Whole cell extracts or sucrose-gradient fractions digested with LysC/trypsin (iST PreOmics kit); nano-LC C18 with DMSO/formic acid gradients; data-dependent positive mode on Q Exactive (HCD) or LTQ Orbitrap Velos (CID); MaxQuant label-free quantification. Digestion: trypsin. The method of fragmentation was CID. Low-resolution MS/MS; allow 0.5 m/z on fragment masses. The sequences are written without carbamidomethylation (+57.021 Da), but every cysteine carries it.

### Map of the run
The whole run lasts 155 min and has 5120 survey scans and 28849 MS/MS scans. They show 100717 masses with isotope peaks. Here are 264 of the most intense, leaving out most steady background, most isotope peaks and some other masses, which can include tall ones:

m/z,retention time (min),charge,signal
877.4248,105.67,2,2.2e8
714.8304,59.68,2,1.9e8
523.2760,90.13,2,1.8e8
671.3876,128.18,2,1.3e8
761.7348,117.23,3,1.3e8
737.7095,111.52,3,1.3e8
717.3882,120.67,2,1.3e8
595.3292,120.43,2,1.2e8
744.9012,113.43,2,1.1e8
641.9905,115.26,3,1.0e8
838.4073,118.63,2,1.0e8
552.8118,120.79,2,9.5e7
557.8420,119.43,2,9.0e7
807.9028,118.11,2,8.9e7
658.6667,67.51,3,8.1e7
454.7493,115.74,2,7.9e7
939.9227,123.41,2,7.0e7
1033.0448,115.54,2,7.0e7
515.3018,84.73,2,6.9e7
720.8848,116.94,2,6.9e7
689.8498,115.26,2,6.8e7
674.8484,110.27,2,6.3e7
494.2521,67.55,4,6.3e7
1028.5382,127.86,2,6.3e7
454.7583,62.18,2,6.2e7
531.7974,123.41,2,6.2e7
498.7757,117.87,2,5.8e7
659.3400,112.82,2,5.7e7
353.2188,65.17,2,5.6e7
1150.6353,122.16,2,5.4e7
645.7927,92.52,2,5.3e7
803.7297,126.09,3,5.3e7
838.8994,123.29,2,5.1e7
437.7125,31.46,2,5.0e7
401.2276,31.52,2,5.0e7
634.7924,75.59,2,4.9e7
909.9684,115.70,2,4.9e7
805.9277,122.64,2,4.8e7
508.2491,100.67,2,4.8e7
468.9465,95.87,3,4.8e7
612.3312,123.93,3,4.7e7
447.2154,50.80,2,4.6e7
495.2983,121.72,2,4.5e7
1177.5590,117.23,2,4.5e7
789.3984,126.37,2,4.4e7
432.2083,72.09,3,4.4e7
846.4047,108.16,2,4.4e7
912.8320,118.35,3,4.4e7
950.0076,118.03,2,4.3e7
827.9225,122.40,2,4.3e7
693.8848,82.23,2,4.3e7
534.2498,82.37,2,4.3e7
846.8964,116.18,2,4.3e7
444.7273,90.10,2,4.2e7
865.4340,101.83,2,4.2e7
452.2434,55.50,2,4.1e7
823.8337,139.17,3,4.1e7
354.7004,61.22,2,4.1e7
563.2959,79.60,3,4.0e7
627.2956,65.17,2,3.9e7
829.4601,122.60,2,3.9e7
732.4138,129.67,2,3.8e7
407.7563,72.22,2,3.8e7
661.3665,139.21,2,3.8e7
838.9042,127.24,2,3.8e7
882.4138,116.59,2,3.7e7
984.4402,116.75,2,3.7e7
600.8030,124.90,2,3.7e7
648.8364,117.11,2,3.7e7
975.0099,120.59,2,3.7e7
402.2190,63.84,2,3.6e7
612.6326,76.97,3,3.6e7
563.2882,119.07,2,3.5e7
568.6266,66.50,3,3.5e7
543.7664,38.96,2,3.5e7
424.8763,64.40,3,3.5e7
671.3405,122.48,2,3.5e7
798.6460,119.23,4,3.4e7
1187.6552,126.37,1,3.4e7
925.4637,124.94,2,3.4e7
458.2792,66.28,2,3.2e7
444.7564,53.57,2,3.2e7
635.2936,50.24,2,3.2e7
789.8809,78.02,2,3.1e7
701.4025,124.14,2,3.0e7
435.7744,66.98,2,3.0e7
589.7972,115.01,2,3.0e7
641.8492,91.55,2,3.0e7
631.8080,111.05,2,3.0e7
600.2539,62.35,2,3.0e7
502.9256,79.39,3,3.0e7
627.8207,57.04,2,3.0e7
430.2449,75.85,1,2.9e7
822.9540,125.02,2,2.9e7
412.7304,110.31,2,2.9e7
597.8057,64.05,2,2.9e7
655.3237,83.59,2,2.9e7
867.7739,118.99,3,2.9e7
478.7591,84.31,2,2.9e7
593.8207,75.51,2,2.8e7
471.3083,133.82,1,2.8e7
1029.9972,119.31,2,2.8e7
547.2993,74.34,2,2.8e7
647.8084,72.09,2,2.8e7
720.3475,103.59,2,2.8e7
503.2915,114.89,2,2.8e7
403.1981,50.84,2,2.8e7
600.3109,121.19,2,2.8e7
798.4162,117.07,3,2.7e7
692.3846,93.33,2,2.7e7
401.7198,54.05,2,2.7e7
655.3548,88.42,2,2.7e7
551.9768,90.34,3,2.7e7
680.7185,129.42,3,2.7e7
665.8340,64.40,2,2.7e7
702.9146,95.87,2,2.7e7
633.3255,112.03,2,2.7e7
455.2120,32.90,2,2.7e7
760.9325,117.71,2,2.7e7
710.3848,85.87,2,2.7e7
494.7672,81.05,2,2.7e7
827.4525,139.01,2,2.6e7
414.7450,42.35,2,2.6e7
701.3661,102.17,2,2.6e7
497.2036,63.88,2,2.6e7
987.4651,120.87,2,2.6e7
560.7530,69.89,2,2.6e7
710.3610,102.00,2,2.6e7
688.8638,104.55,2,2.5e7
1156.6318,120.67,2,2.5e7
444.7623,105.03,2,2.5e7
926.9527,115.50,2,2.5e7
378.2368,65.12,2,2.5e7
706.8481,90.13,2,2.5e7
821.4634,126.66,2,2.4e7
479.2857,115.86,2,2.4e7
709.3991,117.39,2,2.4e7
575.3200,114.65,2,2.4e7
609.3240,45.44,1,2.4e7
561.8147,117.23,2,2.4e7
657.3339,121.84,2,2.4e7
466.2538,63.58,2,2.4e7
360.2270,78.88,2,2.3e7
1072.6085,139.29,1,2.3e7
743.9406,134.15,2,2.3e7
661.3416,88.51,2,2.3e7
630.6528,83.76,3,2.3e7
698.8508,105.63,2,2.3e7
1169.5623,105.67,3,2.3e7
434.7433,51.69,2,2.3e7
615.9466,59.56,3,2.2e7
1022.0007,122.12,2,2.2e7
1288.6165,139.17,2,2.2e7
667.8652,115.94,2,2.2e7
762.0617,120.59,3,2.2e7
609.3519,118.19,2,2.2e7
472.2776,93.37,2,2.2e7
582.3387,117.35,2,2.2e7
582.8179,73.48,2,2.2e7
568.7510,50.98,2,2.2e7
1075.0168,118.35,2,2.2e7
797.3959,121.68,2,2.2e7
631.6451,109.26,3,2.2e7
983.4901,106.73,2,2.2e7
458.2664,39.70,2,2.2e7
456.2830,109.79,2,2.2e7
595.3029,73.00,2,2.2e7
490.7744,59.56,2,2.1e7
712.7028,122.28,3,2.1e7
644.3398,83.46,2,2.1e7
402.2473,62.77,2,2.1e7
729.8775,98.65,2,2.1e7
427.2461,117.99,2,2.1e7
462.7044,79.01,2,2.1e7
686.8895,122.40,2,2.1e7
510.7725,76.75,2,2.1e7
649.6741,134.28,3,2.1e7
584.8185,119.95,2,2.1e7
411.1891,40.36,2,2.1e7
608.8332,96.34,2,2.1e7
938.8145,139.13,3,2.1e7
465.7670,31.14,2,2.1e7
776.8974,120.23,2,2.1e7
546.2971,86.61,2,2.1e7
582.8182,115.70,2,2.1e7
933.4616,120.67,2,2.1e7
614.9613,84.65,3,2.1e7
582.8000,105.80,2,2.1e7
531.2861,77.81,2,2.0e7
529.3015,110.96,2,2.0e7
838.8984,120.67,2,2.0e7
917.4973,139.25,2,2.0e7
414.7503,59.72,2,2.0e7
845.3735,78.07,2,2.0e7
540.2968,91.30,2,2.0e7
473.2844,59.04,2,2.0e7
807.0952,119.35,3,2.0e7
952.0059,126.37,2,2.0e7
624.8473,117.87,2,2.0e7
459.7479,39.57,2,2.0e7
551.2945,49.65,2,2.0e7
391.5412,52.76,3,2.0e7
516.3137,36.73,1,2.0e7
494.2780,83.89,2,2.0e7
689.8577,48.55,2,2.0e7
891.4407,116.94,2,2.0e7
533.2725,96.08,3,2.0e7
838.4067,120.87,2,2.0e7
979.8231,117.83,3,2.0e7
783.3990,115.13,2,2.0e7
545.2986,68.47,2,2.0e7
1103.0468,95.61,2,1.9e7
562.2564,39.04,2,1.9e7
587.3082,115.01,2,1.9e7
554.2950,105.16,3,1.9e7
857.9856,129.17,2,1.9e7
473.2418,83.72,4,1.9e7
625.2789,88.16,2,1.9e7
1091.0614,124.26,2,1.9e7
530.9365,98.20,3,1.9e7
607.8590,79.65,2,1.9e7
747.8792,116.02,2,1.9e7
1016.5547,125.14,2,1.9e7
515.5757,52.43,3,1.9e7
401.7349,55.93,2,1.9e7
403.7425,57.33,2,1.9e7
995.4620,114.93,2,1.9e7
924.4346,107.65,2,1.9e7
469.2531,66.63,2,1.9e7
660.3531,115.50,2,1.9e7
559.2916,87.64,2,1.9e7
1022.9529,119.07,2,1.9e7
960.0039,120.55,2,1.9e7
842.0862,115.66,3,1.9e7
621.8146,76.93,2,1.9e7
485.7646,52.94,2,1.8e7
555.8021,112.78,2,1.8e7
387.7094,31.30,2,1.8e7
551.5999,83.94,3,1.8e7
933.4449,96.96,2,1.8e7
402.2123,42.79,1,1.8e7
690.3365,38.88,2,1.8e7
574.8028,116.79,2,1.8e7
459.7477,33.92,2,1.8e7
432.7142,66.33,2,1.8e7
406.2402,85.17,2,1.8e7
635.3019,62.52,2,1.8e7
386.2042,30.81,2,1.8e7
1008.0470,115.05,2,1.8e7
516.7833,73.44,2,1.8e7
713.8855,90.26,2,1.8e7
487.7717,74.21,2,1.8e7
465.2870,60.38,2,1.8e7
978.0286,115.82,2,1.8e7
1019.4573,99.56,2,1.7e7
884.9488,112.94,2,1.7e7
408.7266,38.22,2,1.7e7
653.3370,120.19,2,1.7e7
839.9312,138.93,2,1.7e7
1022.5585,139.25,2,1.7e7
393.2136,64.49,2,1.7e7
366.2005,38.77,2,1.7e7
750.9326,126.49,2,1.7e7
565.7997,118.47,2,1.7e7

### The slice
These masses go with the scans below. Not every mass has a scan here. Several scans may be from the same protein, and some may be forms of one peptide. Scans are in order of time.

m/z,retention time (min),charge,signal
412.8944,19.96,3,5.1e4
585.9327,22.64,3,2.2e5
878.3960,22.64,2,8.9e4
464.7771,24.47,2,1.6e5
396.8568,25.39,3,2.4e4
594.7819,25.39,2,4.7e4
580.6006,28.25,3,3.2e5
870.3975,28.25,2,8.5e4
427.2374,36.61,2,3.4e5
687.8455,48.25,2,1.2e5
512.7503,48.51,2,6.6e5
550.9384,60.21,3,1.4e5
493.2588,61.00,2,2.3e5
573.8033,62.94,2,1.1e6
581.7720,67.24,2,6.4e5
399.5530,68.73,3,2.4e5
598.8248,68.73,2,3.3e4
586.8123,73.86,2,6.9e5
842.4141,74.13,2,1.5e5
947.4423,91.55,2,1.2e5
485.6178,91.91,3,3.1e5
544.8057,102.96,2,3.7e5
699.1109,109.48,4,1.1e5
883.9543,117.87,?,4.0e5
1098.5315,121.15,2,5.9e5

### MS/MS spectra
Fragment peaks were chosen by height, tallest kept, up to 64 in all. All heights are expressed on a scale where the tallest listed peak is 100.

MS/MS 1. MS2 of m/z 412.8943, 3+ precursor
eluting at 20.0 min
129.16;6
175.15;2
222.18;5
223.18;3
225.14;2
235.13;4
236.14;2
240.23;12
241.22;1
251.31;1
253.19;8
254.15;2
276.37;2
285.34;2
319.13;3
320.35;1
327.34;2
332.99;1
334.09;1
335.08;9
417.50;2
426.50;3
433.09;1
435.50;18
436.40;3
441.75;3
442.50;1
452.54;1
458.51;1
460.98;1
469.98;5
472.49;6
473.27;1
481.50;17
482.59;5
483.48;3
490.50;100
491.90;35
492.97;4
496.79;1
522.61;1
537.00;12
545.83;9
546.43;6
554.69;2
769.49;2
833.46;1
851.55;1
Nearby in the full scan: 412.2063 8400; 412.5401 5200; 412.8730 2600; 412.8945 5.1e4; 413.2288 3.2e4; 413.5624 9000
Fragment ions: y_4^2 (285.34); y_7^2 +LAE (441.75); y_8^2 +P (490.50); b_6^2 (335.08); b_9^2 +RHE (545.83); y_1-H2O (129.16); b_2-H2O (240.23); b_8-H2O^2 (472.49); b_9-H2O^2 (537.00); b_8^2 or y_8-H2O^2 (481.50)
Best match: EKPLAERHEK
Est. probability: 90%

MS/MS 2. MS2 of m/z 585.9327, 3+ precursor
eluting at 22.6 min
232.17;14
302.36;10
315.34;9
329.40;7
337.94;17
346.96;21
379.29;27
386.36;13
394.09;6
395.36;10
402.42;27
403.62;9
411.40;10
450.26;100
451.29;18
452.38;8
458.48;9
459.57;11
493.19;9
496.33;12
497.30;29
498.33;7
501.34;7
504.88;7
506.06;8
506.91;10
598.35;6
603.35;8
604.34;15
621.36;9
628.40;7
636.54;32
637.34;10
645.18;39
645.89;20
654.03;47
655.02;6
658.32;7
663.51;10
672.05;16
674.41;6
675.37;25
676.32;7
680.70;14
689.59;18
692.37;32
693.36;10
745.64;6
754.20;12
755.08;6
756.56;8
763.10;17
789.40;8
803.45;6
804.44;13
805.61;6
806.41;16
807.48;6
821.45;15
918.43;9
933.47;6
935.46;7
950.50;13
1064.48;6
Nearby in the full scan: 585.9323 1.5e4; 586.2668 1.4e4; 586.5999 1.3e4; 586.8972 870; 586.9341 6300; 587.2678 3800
Fragment ions: y_2 +GR (232.17); y_3 +M[+15.9949] (379.29); y_4 +A (450.26); y_7 +NNQ (806.41); y_8 +E (935.46); b_4 (493.19); b_5 +Q (621.36); b_7 +AE (821.45); b_7^2 (411.40); b_8 +E (950.50); b_11^2 +NNQ (654.03); b_12^2 +A (689.59); b_13^2 +M[+15.9949] (763.10); y_7-NH3 (789.40); y_8-NH3 (918.43); b_5-H2O (603.35); b_5-NH3 (604.34); b_7-H2O (803.45); b_7-NH3 (804.44); b_7-H2O^2 (402.42); b_8-NH3 (933.47); b_6^2 or y_6^2 (346.96); b_6-NH3 or y_6-NH3 (675.37); y_6 or b_6 (692.37); y_4 M+1 (451.29); b_7-NH3 M+1 (805.61); y_7 M+1 (807.48)
Best match: QVHQQAEENNQAM[+15.9949]GR
Est. probability: 99%

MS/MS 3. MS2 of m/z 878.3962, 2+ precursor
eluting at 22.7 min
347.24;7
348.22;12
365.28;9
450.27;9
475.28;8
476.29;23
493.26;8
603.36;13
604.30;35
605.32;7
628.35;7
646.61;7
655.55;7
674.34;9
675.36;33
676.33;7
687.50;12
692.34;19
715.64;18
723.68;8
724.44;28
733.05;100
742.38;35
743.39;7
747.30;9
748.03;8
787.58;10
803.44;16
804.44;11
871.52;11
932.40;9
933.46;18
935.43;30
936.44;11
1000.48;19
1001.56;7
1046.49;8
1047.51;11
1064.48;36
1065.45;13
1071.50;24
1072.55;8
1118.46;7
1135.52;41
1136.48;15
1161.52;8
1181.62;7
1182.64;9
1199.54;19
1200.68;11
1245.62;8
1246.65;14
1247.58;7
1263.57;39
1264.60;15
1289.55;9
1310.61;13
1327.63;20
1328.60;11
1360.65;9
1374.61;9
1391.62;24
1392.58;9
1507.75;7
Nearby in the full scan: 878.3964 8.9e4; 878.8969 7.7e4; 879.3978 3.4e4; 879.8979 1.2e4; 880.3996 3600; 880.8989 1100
Same neutral mass as scan 2, at another charge and at about the same time. Recurring here: scan 2's b_4, y_4 and y_8.
Fragment ions: y_4 (450.27); y_8 (935.43); y_9 +E (1064.48); y_10 +A (1135.52); y_11 +Q (1263.57); y_12 +Q (1391.62); b_3 +QVH (365.28); b_4 +Q (493.26); y_10-NH3 (1118.46); y_11-H2O (1245.62); y_12-NH3 (1374.61); y_12-H2O^2 (687.50); b_3-H2O (347.24); b_3-NH3 (348.22); b_4-H2O (475.28); b_4-NH3 (476.29); b_5-H2O (603.36); b_5-NH3 (604.30); b_6-NH3 (675.36); b_7-H2O (803.44); b_8-H2O (932.40); b_8-NH3 (933.46); b_9-NH3 (1047.51); b_10-NH3 (1161.52); b_11-NH3 (1289.55); b_12-NH3 (1360.65); b_13-NH3 (1507.75); b_6-H2O or y_6-H2O (674.34); y_6 or b_6 (692.34); b_9-H2O or y_9-H2O (1046.49); b_5-NH3 M+1 (605.32); b_6-NH3 M+1 (676.33); y_8 M+1 (936.44); y_9 M+1 (1065.45); y_10 M+1 (1136.48); y_11 M+1 (1264.60); y_12 M+1 (1392.58)
Best match: QVHQQAEENNQAM[+15.9949]GR
Est. probability: 99%

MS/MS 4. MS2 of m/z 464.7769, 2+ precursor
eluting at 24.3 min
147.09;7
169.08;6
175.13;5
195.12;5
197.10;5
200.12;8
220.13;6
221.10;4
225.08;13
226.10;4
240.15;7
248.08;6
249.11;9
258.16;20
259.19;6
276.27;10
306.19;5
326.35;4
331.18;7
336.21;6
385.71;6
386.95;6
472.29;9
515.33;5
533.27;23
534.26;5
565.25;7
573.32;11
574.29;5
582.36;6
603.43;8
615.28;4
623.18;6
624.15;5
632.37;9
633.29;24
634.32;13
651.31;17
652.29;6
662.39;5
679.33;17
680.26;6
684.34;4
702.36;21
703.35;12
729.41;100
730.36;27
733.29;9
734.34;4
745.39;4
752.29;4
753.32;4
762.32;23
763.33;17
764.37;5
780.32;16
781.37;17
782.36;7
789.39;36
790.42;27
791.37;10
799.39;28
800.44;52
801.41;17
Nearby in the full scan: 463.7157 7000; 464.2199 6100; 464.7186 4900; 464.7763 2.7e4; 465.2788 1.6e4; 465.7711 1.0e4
Fragment ions: y_1 +K (147.09); y_3 +PS (331.18); y_5 +TT (533.27); y_6 +V (632.37); y_7 +P (729.41); y_8 +A (800.44); b_2 +KA (200.12); y_5-H2O (515.33); y_6-NH3 (615.28); y_5 M+1 (534.26); y_7 M+1 (730.36); y_8 M+1 (801.41)
Best match: KAPVTTPSK
Est. probability: 99%

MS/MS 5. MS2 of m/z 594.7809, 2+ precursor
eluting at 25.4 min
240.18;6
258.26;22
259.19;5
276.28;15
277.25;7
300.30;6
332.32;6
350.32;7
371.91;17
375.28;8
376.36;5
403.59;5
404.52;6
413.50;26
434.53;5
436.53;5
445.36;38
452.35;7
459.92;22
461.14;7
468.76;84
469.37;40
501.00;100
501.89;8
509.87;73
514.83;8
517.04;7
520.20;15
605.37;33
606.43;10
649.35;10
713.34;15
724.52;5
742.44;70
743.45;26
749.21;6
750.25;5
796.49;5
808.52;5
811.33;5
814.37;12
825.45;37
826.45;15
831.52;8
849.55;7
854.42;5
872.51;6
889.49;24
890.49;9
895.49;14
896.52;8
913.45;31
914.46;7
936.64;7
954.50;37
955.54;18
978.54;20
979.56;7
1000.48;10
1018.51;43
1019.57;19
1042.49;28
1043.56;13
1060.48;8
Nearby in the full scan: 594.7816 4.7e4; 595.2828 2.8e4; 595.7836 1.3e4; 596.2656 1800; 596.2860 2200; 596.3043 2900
Fragment ions: y_2 +EK (276.28); y_3 +V (375.28); y_5 +ET (605.37); y_6 +H (742.44); y_6^2 (371.91); y_7 +M[+15.9949] (889.49); y_7^2 (445.36); y_8 +E (1018.51); y_8^2 (509.87); b_3 +AVE (300.30); b_6 +M[+15.9949]HE (713.34); b_7 +T (814.37); b_8 +V (913.45); b_9 +E (1042.49); y_2-H2O (258.26); y_6-H2O (724.52); y_7-NH3 (872.51); y_8-H2O (1000.48); b_7-H2O (796.49); b_8-H2O (895.49); y_5 M+1 (606.43); y_6 M+1 (743.45); y_7 M+1 (890.49); b_8-H2O M+1 (896.52); b_8 M+1 (914.46); y_8 M+1 (1019.57); b_9 M+1 (1043.56)
Best match: AVEM[+15.9949]HETVEK
Est. probability: 99%

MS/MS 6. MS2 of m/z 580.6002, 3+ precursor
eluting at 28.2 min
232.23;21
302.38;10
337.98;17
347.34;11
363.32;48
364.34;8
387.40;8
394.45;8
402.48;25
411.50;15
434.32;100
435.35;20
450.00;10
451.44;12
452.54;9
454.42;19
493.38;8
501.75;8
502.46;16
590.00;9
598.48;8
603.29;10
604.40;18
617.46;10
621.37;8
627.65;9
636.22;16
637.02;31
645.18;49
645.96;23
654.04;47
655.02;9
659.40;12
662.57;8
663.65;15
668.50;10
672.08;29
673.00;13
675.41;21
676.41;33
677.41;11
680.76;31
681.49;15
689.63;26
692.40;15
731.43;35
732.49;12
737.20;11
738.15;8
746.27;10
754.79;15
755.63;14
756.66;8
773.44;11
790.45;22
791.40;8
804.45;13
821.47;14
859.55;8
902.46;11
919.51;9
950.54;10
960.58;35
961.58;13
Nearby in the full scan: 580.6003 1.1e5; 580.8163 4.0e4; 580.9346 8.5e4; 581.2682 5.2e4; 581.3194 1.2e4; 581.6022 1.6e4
Relative to scan 2, the neutral mass is about 16.00 Da lighter. The peaks in common include scan 2's b_4, b_5, b_7, b_7^2, b_8, b_11^2, b_12^2 and y_2. Moved by the same mass: scan 2's y_3 to 363.32, y_4 to 434.32, y_7 to 790.45, y_8 to 919.51.
Fragment ions: y_2 +GR (232.23); y_3 +M (363.32); y_4 +A (434.32); y_6 +NQ (676.41); y_7 +N (790.45); y_8 +E (919.51); b_4 (493.38); b_5 +Q (621.37); b_6 +A (692.40); b_7 +E (821.47); b_7^2 (411.50); b_8 +E (950.54); b_10^2 +NN (590.00); b_11^2 +Q (654.04); b_12^2 +A (689.63); y_6-NH3 (659.40); b_5-NH3 (604.40); b_6-NH3 (675.41); y_3 M+1 (364.34); y_4 M+1 (435.35); y_6 M+1 (677.41); y_7 M+1 (791.40)
Best match: QVHQQAEENNQAMGR
Est. probability: 99%

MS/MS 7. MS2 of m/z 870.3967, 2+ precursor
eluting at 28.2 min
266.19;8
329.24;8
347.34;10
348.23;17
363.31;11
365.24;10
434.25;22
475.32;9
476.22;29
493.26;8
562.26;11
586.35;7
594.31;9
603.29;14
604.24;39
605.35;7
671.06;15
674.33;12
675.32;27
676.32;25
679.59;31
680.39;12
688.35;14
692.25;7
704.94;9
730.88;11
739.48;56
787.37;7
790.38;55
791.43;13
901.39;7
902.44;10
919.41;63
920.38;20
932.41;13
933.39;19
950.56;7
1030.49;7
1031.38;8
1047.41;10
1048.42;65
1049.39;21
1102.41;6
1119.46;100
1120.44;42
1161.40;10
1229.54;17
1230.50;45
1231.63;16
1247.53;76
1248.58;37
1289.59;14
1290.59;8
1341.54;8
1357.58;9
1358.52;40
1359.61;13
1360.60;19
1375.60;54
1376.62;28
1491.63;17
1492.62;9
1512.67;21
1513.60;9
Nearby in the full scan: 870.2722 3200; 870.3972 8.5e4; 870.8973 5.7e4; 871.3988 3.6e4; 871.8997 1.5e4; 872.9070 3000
Same neutral mass as scan 6, in a different charge state and at about the same time. The peaks in common include scan 6's b_4, b_6, b_8, y_3, y_4, y_6, y_7 and y_8.
Fragment ions: y_3 +MGR (363.31); y_4 +A (434.25); y_5 +Q (562.26); y_6 +N (676.32); y_7 +N (790.38); y_8 +E (919.41); y_9 +E (1048.42); y_10 +A (1119.46); y_11 +Q (1247.53); y_12 +Q (1375.60); y_12^2 (688.35); y_13 +H (1512.67); b_3 +QVH (365.24); b_4 +Q (493.26); b_6 +QA (692.25); b_8 +EE (950.56); y_8-H2O (901.39); y_8-NH3 (902.44); y_9-H2O (1030.49); y_9-NH3 (1031.38); y_10-NH3 (1102.41); y_11-H2O (1229.54); y_11-NH3 (1230.50); y_12-H2O (1357.58); b_3-NH3 (348.23); b_4-H2O (475.32); b_4-NH3 (476.22); b_5-H2O (603.29); b_5-NH3 (604.24); b_6-H2O (674.33); b_6-NH3 (675.32); b_8-H2O (932.41); b_8-NH3 (933.39); b_9-NH3 (1047.41); b_10-NH3 (1161.40); b_11-NH3 (1289.59); b_12-NH3 (1360.60); b_13-NH3 (1491.63); b_5-NH3 M+1 (605.35); y_7 M+1 (791.43); y_8 M+1 (920.38); y_9 M+1 (1049.39); y_10 M+1 (1120.44); y_11-NH3 M+1 (1231.63); y_11 M+1 (1248.58); b_11-NH3 M+1 (1290.59); y_12 M+1 (1376.62); b_13-NH3 M+1 (1492.62); y_13 M+1 (1513.60)
Best match: QVHQQAEENNQAMGR
Est. probability: 99%

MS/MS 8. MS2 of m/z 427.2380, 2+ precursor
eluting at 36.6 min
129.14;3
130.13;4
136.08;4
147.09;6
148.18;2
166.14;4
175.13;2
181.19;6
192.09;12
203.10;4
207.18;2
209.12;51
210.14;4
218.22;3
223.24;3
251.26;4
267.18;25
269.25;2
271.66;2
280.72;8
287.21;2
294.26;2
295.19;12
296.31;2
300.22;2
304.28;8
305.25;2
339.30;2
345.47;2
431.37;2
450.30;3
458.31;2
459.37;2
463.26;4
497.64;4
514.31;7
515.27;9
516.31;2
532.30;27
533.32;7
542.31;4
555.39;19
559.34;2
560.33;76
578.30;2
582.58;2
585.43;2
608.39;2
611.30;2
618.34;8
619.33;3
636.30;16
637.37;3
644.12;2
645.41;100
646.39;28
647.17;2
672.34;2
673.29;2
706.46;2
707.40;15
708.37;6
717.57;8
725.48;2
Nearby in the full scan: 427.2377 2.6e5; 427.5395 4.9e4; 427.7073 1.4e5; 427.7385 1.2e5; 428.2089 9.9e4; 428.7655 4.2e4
Fragment ions: y_1 +K (147.09); y_2 +A (218.22); y_4 +QW (532.30); y_5 +I (645.41); b_2 +AH (209.12); b_4 +IQ (450.30); b_5 +W (636.30); b_6 +A (707.40); y_1-H2O (129.14); y_1-NH3 (130.13); y_4-H2O (514.31); y_4-NH3 (515.27); b_2-NH3 (192.09); b_3-H2O (304.28); b_5-H2O (618.34); a_2 (181.19); y_4-NH3 M+1 (516.31); y_4 M+1 (533.32); b_5 M+1 (637.37); y_5 M+1 (646.39); b_6 M+1 (708.37)
Best match: AHIQWAK
Est. probability: 99%

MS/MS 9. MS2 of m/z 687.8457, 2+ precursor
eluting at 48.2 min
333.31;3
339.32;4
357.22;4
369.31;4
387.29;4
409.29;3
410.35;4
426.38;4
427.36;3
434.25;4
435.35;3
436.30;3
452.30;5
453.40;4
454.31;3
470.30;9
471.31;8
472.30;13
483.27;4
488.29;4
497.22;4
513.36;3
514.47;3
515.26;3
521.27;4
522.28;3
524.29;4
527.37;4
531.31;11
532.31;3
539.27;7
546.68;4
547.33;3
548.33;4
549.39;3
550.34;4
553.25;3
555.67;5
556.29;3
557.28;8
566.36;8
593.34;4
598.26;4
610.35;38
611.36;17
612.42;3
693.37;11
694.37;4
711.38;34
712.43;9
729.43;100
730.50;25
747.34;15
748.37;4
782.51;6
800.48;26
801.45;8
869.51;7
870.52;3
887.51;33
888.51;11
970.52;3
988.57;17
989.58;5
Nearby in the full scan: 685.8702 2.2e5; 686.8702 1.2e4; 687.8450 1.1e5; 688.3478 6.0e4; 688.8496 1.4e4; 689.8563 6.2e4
Fragment ions: y_3 +GTR (333.31); y_4 +T (434.25); y_5 +P (531.31); y_7 +TP (729.43); y_8 +A (800.48); y_9 +S (887.51); y_10 +T (988.57); b_4 (387.29); b_5 +T (488.29); b_8 +SAT (747.34); y_5-H2O (513.36); y_6-H2O (610.35); y_7-H2O (711.38); y_8-H2O (782.51); y_9-H2O (869.51); y_10-H2O (970.52); b_4-H2O (369.31); b_5-H2O (470.30); b_6-H2O (557.28); a_6 (547.33); y_5 M+1 (532.31); y_7 M+1 (730.50); b_8 M+1 (748.37); y_8 M+1 (801.45); y_9 M+1 (888.51); y_10 M+1 (989.58)
Best match: LDGTTSATPPTGTR
Est. probability: 99%

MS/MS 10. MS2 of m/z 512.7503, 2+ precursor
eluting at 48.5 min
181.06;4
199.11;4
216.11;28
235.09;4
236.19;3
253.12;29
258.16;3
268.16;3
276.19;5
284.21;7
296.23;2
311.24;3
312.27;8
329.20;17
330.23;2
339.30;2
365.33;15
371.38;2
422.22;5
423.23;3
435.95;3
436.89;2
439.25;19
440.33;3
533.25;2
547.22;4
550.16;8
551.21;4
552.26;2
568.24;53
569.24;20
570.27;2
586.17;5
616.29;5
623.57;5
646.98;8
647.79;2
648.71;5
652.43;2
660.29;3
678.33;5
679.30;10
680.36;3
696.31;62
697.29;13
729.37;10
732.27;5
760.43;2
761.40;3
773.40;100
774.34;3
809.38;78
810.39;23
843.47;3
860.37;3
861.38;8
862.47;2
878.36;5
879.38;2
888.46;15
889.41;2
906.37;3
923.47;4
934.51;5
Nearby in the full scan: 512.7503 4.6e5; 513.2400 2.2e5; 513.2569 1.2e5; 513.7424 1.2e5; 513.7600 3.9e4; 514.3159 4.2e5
Fragment ions: y_2 +EK (276.19); y_3 +Y (439.25); y_4 +E (568.24); y_5 +Q (696.31); y_6 +L (809.38); y_7 +N (923.47); b_2 +TN (216.11); b_3 +L (329.20); b_7 (878.36); y_2-H2O (258.16); y_3-NH3 (422.22); y_5-H2O (678.33); y_5-NH3 (679.30); b_2-NH3 (199.11); b_3-H2O (311.24); b_3-NH3 (312.27); b_6-NH3 (732.27); b_7-H2O (860.37); b_7-NH3 (861.38); y_5-NH3 M+1 (680.36); y_5 M+1 (697.29); y_6 M+1 (810.39); b_7-NH3 M+1 (862.47); b_7 M+1 (879.38)
Best match: TNLQEYEK
Est. probability: 99%

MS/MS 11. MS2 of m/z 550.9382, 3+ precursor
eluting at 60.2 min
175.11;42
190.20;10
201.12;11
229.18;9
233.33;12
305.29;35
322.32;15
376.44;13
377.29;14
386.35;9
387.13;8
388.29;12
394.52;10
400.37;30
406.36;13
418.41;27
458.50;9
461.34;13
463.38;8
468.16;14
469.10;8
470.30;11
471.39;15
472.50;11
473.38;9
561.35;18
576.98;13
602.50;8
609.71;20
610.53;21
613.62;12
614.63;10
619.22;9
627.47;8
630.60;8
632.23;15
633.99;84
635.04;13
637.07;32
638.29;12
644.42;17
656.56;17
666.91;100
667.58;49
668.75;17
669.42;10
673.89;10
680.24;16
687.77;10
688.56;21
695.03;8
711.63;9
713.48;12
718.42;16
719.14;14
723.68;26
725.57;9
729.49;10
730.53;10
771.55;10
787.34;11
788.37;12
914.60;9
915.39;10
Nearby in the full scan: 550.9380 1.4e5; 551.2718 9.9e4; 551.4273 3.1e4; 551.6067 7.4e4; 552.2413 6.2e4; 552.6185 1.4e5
Fragment ions: -
Best match: unassigned

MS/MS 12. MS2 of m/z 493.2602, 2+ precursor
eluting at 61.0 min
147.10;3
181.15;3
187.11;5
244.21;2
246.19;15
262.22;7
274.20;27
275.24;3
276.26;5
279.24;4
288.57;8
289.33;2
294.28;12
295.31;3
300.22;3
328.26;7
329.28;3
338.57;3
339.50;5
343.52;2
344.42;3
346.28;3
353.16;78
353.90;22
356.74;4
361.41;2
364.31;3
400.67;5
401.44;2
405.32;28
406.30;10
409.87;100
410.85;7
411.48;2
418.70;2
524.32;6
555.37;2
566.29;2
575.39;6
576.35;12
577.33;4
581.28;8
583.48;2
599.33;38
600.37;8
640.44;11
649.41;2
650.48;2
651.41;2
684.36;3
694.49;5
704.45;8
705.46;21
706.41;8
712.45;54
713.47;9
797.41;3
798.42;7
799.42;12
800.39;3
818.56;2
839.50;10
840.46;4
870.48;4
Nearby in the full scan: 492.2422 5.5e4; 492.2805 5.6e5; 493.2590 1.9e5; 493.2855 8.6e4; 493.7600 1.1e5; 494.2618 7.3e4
Fragment ions: y_1 +K (147.10); y_2 +D (262.22); y_5 +HSI (599.33); y_6 +L (712.45); b_2 +SW (274.20); b_4 +LH (524.32); b_7 +SID (839.50); y_2-H2O (244.21); y_5-H2O (581.28); y_6-H2O (694.49); b_6-H2O^2 (353.90); a_2 (246.19); y_5 M+1 (600.37); y_6 M+1 (713.47); b_7 M+1 (840.46)
Best match: SWLHSIDK
Est. probability: 95%

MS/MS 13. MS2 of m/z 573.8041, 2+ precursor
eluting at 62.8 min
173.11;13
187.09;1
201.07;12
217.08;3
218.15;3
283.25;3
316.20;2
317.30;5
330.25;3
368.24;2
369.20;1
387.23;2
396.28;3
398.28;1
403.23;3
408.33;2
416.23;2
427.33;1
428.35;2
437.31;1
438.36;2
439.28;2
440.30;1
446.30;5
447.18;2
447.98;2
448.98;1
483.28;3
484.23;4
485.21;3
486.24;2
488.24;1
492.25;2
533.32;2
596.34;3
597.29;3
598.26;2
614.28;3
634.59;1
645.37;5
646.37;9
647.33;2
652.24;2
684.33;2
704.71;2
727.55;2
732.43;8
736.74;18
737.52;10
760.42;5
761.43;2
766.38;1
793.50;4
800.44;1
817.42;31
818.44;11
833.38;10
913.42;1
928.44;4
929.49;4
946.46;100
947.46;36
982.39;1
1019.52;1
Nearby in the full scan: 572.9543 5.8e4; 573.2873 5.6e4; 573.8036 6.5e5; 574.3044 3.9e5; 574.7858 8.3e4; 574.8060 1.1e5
Fragment ions: y_2 +AK (218.15); y_3 +V (317.30); y_4 +E (446.30); y_6 +LS (646.37); y_7 +N (760.42); y_8 +G (817.42); y_9 +E (946.46); b_2 +TV (201.07); b_3 +E (330.25); b_6 +GNL (614.28); y_9-H2O (928.44); b_5-H2O (483.28); b_5-NH3 (484.23); b_6-H2O (596.34); b_6-NH3 (597.29); a_2 (173.11); y_6 M+1 (647.33); y_7 M+1 (761.43); y_8 M+1 (818.44); y_9 M+1 (947.46)
Best match: TVEGNLSEVAK
Est. probability: 99%

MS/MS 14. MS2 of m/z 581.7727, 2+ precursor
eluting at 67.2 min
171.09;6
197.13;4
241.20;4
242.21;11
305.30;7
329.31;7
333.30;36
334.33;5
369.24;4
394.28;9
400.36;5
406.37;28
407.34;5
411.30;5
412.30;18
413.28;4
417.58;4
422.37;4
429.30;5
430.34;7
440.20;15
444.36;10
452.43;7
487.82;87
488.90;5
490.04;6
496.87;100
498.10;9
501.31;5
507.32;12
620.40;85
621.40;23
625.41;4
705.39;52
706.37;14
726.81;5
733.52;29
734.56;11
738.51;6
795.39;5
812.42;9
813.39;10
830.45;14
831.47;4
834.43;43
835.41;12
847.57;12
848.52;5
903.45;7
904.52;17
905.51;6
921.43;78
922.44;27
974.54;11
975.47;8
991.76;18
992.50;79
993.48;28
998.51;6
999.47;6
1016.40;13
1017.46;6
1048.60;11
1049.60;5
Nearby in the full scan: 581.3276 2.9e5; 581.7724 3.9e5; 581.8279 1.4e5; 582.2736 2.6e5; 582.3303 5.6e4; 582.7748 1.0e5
Fragment ions: y_2 +WK (333.30); y_5 +ENE (705.39); y_6 +E (834.43); y_7 +S (921.43); y_8 +A (992.50); y_8^2 (496.87); b_2 +GL (171.09); b_3 +A (242.21); b_4 +S (329.31); b_8 (830.45); b_9 +W (1016.40); y_3-H2O (444.36); y_7-H2O (903.45); y_7-NH3 (904.52); y_8-H2O (974.54); y_8-H2O^2 (487.82); b_5-H2O (440.20); b_8-H2O (812.42); b_8-NH3 (813.39); b_9-H2O (998.51); b_9-NH3 (999.47); a_5 (430.34); y_5 M+1 (706.37); b_8 M+1 (831.47); y_6 M+1 (835.41); y_7-NH3 M+1 (905.51); y_7 M+1 (922.44); y_8 M+1 (993.48); b_9 M+1 (1017.46)
Best match: GLASEENEWK
Est. probability: 99%

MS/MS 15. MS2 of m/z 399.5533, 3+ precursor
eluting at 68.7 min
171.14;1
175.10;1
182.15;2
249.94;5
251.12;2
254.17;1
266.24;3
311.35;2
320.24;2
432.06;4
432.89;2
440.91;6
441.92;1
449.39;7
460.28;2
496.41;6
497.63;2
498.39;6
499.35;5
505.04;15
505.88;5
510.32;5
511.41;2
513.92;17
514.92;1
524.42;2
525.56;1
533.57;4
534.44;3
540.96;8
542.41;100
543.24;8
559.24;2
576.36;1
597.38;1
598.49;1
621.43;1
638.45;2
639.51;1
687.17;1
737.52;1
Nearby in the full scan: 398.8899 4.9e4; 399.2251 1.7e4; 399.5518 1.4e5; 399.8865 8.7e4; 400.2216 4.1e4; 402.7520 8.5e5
Fragment ions: y_4 (510.32); y_7^2 +CVQ (449.39); y_8^2 +E (513.92); y_9^2 +G (542.41); y_2-H2O (266.24); y_8-H2O^2 (505.04); y_4 M+1 (511.41)
Best match: LGECVQLLHK
Est. probability: 99%

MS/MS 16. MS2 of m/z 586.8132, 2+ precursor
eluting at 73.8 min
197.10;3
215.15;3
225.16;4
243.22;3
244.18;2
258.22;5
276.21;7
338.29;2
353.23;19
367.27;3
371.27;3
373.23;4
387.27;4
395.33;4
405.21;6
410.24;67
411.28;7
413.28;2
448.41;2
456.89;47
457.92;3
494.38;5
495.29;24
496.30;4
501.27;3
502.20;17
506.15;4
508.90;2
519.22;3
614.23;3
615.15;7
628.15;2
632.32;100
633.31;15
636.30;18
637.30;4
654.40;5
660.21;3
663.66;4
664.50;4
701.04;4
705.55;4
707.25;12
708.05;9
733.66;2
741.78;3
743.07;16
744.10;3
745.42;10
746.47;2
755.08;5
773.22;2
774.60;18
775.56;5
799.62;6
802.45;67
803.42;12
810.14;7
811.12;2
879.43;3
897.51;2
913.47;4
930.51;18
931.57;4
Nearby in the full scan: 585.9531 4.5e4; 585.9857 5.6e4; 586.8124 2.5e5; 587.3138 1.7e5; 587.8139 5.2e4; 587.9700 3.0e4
Fragment ions: y_2 +EK (276.21); y_3 +E (405.21); y_4 +N (519.22); y_5 +I (632.32); y_6 +L (745.42); y_6^2 (373.23); y_7 +G (802.45); y_8 +Q (930.51); b_2 +EI (243.22); b_3 +Q (371.27); b_6 +GLI (654.40); b_8 +NE (897.51); y_2-H2O (258.22); y_3-H2O (387.27); y_4-H2O (501.27); y_4-NH3 (502.20); y_8-NH3 (913.47); y_8-H2O^2 (456.89); b_2-H2O (225.16); b_3-H2O (353.23); b_4-H2O (410.24); b_6-H2O (636.30); b_8-H2O (879.43); a_2 (215.15); y_5 M+1 (633.31); y_6 M+1 (746.47); y_7 M+1 (803.42); y_8 M+1 (931.57)
Best match: EIQGLINEEK
Est. probability: 99%

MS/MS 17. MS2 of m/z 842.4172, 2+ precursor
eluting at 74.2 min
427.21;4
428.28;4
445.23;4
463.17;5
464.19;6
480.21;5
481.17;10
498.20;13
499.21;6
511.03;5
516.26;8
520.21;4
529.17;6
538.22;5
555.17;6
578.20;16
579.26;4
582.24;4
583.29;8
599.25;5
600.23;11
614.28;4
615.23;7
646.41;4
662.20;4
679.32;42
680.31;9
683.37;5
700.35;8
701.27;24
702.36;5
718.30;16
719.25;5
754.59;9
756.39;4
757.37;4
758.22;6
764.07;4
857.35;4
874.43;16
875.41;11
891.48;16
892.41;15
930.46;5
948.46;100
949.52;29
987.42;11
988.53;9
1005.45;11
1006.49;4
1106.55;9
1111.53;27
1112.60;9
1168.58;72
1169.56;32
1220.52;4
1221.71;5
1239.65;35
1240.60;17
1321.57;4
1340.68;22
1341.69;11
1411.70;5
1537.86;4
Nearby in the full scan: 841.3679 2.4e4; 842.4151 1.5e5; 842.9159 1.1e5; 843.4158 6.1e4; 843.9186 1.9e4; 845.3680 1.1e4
Fragment ions: y_4 (464.19); y_5 +N (578.20); y_6 +T (679.32); y_8 +VI (891.48); y_9 +G (948.46); y_10 +Y (1111.53); y_11 +G (1168.58); y_12 +A (1239.65); y_13 +T (1340.68); y_14 +A (1411.70); b_5 (445.23); b_6 +A (516.26); b_10 (892.41); b_11 +I (1005.45); b_12 +T (1106.55); b_13 +N (1220.52); b_14 +T (1321.57); y_9-H2O (930.46); y_12-H2O (1221.71); y_15-H2O^2 (754.59); b_5-H2O (427.21); b_6-H2O (498.20); b_7-H2O (555.17); b_8-H2O (718.30); b_11-H2O (987.42); b_10-H2O or y_8-NH3 (874.43); y_5 M+1 (579.26); y_6 M+1 (680.31); y_9 M+1 (949.52); b_11-H2O M+1 (988.53); b_11 M+1 (1006.49); y_10 M+1 (1112.60); y_11 M+1 (1169.56); y_12 M+1 (1240.60); y_13 M+1 (1341.69)
Best match: GTNATAGYGVITNTTDK
Est. probability: 99%

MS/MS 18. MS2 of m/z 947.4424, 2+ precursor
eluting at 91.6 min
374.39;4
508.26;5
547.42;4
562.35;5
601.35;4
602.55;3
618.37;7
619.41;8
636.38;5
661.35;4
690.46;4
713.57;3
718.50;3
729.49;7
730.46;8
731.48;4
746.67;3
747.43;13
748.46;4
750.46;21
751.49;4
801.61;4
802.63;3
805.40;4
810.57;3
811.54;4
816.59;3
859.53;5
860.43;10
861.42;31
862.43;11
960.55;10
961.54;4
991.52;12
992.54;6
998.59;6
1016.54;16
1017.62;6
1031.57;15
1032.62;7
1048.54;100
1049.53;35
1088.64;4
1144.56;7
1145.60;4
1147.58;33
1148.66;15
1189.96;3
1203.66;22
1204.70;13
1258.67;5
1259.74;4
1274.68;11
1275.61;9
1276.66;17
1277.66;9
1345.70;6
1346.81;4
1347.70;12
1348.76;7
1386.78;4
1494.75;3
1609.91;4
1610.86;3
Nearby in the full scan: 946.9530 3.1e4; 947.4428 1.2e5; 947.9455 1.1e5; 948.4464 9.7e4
Fragment ions: y_4 (508.26); y_5 +Q (636.38); y_6 +N (750.46); y_8 +IQ (991.52); y_9 +G (1048.54); y_10 +V (1147.58); y_11 +E (1276.66); y_12 +A (1347.70); y_13 +F (1494.75); y_14 +D (1609.91); y_14^2 (805.40); b_5 (547.42); b_7 +AE (747.43); b_10 +VGI (1016.54); b_11 +Q (1144.56); b_13 +NQ (1386.78); y_7-H2O (860.43); y_7-NH3 (861.42); y_9-NH3 (1031.57); b_6-NH3 (601.35); b_7-H2O (729.49); b_7-NH3 (730.46); b_10-H2O (998.59); b_7-NH3 M+1 (731.48); b_7 M+1 (748.46); y_6 M+1 (751.49); y_7-NH3 M+1 (862.43); y_8 M+1 (992.54); b_10 M+1 (1017.62); y_9-NH3 M+1 (1032.62); y_9 M+1 (1049.53); b_11 M+1 (1145.60); y_10 M+1 (1148.66); y_11 M+1 (1277.66); y_12 M+1 (1348.76); y_14 M+1 (1610.86)
Best match: GQVDFAEVGIQNQCNSK
Est. probability: 99%

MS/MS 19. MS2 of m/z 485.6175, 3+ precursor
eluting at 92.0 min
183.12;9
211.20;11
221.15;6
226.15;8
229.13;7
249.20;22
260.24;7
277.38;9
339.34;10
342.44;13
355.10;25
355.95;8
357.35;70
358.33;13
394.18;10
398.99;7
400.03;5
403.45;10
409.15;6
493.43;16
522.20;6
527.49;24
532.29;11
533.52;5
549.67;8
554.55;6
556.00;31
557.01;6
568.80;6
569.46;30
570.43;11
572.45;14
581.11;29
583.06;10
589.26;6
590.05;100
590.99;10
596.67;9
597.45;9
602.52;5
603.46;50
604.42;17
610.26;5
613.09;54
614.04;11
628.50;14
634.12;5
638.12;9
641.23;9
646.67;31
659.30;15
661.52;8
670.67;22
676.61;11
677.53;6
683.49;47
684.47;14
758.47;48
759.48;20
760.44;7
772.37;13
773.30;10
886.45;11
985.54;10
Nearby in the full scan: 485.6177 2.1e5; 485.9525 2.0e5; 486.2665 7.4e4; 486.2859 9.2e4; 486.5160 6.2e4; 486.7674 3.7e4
Fragment ions: y_2 +IK (260.24); y_3 +P (357.35); y_5 +VI (569.46); y_6 +N (683.49); y_6^2 (342.44); y_7^2 +L (398.99); y_11^2 (590.05); y_12^2 +L (646.67); b_2 +YL (277.38); b_6 (659.30); b_7 +L (772.37); b_8 +N (886.45); b_9 +V (985.54); y_3-H2O (339.34); a_2 (249.20); y_3 M+1 (358.33); y_5 M+1 (570.43); y_6 M+1 (684.47)
Best match: YLGHSTLNVIPIK
Est. probability: 99%

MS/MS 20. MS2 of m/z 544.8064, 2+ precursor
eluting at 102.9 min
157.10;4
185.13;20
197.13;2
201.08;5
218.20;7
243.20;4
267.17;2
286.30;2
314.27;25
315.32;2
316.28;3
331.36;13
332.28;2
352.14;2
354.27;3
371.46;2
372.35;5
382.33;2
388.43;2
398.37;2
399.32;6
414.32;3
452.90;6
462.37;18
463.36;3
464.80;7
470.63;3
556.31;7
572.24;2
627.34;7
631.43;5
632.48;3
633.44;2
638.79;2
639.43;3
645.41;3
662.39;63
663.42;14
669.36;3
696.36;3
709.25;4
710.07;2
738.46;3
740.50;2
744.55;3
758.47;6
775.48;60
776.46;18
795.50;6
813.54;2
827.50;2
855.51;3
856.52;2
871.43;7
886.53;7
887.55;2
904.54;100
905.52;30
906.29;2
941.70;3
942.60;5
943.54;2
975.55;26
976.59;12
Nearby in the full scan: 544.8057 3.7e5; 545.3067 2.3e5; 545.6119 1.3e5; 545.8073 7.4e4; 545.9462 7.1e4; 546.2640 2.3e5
Fragment ions: y_2 +AK (218.20); y_3 +I (331.36); y_4 +M (462.37); y_5^2 +A (267.17); y_6 +E (662.39); y_7 +L (775.48); y_8 +E (904.54); y_8^2 (452.90); y_9 +A (975.55); b_2 +IA (185.13); b_5 +ELE (556.31); b_6 +A (627.34); b_8 +MI (871.43); b_9 +A (942.60); y_2-NH3 (201.08); y_6-NH3 (645.41); y_8-H2O (886.53); b_7-H2O (740.50); a_2 (157.10); a_3 (286.30); a_4 (399.32); b_3 or y_3-NH3 (314.27); y_4 M+1 (463.36); y_6 M+1 (663.42); y_7 M+1 (776.46); y_8 M+1 (905.52); b_9 M+1 (943.54); y_9 M+1 (976.59)
Best match: IAELEAMIAK
Est. probability: 99%

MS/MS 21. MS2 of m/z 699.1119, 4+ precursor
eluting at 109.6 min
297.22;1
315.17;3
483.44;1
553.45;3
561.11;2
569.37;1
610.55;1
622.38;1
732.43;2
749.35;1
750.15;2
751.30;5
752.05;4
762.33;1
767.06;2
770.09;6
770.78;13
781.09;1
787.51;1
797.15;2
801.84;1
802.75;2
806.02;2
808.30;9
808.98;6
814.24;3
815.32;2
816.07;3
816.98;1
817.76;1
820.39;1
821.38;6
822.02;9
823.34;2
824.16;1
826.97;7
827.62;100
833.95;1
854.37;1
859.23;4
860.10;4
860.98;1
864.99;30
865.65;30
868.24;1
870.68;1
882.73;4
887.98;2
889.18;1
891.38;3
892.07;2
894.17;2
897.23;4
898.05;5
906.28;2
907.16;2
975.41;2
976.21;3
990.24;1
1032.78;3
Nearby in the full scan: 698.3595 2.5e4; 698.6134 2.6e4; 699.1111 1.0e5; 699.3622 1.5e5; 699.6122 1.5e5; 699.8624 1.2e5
Fragment ions: b_6 (821.38); b_13^2 (770.78); b_14^2 +L (827.62); y_17-H2O^2 (864.99)
Best match: [+42.0106]-M[+15.9949]SQRLFILFTSSALLLSGCASGTFK
Est. probability: 60%

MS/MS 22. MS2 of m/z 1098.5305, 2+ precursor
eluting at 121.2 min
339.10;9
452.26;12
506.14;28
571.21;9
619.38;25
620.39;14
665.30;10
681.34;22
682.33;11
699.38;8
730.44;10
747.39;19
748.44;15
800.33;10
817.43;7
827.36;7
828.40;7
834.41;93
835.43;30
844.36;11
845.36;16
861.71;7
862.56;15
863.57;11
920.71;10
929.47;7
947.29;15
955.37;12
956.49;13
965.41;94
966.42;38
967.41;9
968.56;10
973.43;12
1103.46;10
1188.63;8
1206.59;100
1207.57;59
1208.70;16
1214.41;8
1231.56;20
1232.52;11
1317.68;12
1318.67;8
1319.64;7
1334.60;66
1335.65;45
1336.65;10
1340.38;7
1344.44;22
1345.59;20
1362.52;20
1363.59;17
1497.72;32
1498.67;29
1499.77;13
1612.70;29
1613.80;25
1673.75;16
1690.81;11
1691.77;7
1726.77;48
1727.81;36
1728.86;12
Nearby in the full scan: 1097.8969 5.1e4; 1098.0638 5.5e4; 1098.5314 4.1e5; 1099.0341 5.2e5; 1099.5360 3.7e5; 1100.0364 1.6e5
Fragment ions: y_4 (506.14); y_5 +L (619.38); y_6 +Q (747.39); y_7 +S (834.41); y_8 +M (965.41); y_10 +LQ (1206.59); y_11 +Q (1334.60); y_12 +Y (1497.72); y_13 +D (1612.70); y_14 +N (1726.77); b_6 (699.38); b_9 +YQL (1103.46); b_10 +Q (1231.56); b_11 +M (1362.52); b_14 +SQL (1690.81); y_7-NH3 (817.43); y_10-H2O (1188.63); y_11-NH3 (1317.68); y_16-H2O^2 (968.56); b_3-H2O (339.10); b_4-H2O (452.26); b_6-H2O (681.34); b_7-H2O (844.36); b_7-NH3 (845.36); b_8-NH3 (973.43); b_14-NH3 (1673.75); y_7 M+1 (835.43); y_8 M+1 (966.42); y_10 M+1 (1207.57); b_10 M+1 (1232.52); y_11-NH3 M+1 (1318.67); y_11 M+1 (1335.65); b_11 M+1 (1363.59); y_12 M+1 (1498.67); y_13 M+1 (1613.80); b_14 M+1 (1691.77); y_14 M+1 (1727.81)
Best match: ELNINDYQLQMSQLTEEK
Est. probability: 99%

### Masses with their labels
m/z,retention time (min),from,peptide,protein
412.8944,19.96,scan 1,EKPLAERHEK,hutG
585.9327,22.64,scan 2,QVHQQAEENNQAM[+15.9949]GR,Uncharacterized protein (Q6MMZ6)
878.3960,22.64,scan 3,QVHQQAEENNQAM[+15.9949]GR,Uncharacterized protein (Q6MMZ6)
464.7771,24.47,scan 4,KAPVTTPSK,Lipoprotein (Q6MIF9)
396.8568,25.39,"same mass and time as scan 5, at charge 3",AVEM[+15.9949]HETVEK,Copper chaperone PCu(A)C (Q6MID7)
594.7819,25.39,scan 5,AVEM[+15.9949]HETVEK,Copper chaperone PCu(A)C (Q6MID7)
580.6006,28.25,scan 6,QVHQQAEENNQAMGR,Uncharacterized protein (Q6MMZ6)
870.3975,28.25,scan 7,QVHQQAEENNQAMGR,Uncharacterized protein (Q6MMZ6)
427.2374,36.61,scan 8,AHIQWAK,hutG
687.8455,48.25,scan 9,LDGTTSATPPTGTR,IPT/TIG domain-containing protein (Q6MJX7)
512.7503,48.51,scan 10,TNLQEYEK,Uncharacterized protein (Q6MMZ6)
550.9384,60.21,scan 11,no label,-
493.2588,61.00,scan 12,SWLHSIDK,hutG
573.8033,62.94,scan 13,TVEGNLSEVAK,Uncharacterized protein (Q6MMZ6)
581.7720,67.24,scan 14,GLASEENEWK,Uncharacterized protein (Q6MMZ6)
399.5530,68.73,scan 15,LGECVQLLHK,hutG
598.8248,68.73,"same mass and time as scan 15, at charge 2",LGECVQLLHK,hutG
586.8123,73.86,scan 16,EIQGLINEEK,Uncharacterized protein (Q6MMZ6)
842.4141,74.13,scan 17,GTNATAGYGVITNTTDK,Copper chaperone PCu(A)C (Q6MID7)
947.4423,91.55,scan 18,GQVDFAEVGIQNQCNSK,hutG
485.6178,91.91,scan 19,YLGHSTLNVIPIK,IPT/TIG domain-containing protein (Q6MJX7)
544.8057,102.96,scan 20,IAELEAMIAK,Uncharacterized protein (Q6MMZ6)
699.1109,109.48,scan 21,[+42.0106]-M[+15.9949]SQRLFILFTSSALLLSGCASGTFK (uncertain),"a variant or close relative of Lipoprotein (Q6MIF9), if the peptide is right"
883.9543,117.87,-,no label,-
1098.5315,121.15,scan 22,ELNINDYQLQMSQLTEEK,Uncharacterized protein (Q6MMZ6)

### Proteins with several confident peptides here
- Scans 1, 8, 12, 15 and 18: 5 peptides of Formimidoylglutamase (hutG, Q6MM35). These scans cover residues 2-9, 23-32, 101-110 and 183-206 of its 319 residues.
- Scans 2, 3, 6, 7, 10, 13, 14, 16, 20 and 22: 7 peptides of Uncharacterized protein (Bd1473, Q6MMZ6). These scans cover residues 44-51, 55-65, 76-90, 97-106, 116-125, 134-151 and 174-183 of its 217 residues.
- Scans 5 and 17: 2 peptides of Copper chaperone PCu(A)C (Bd3224, Q6MID7). These scans cover residues 37-53 and 67-76 of its 152 residues.
- Scans 9 and 19: 2 peptides of IPT/TIG domain-containing protein (Bd2639, Q6MJX7). These scans cover residues 286-298 and 669-682 of its 943 residues.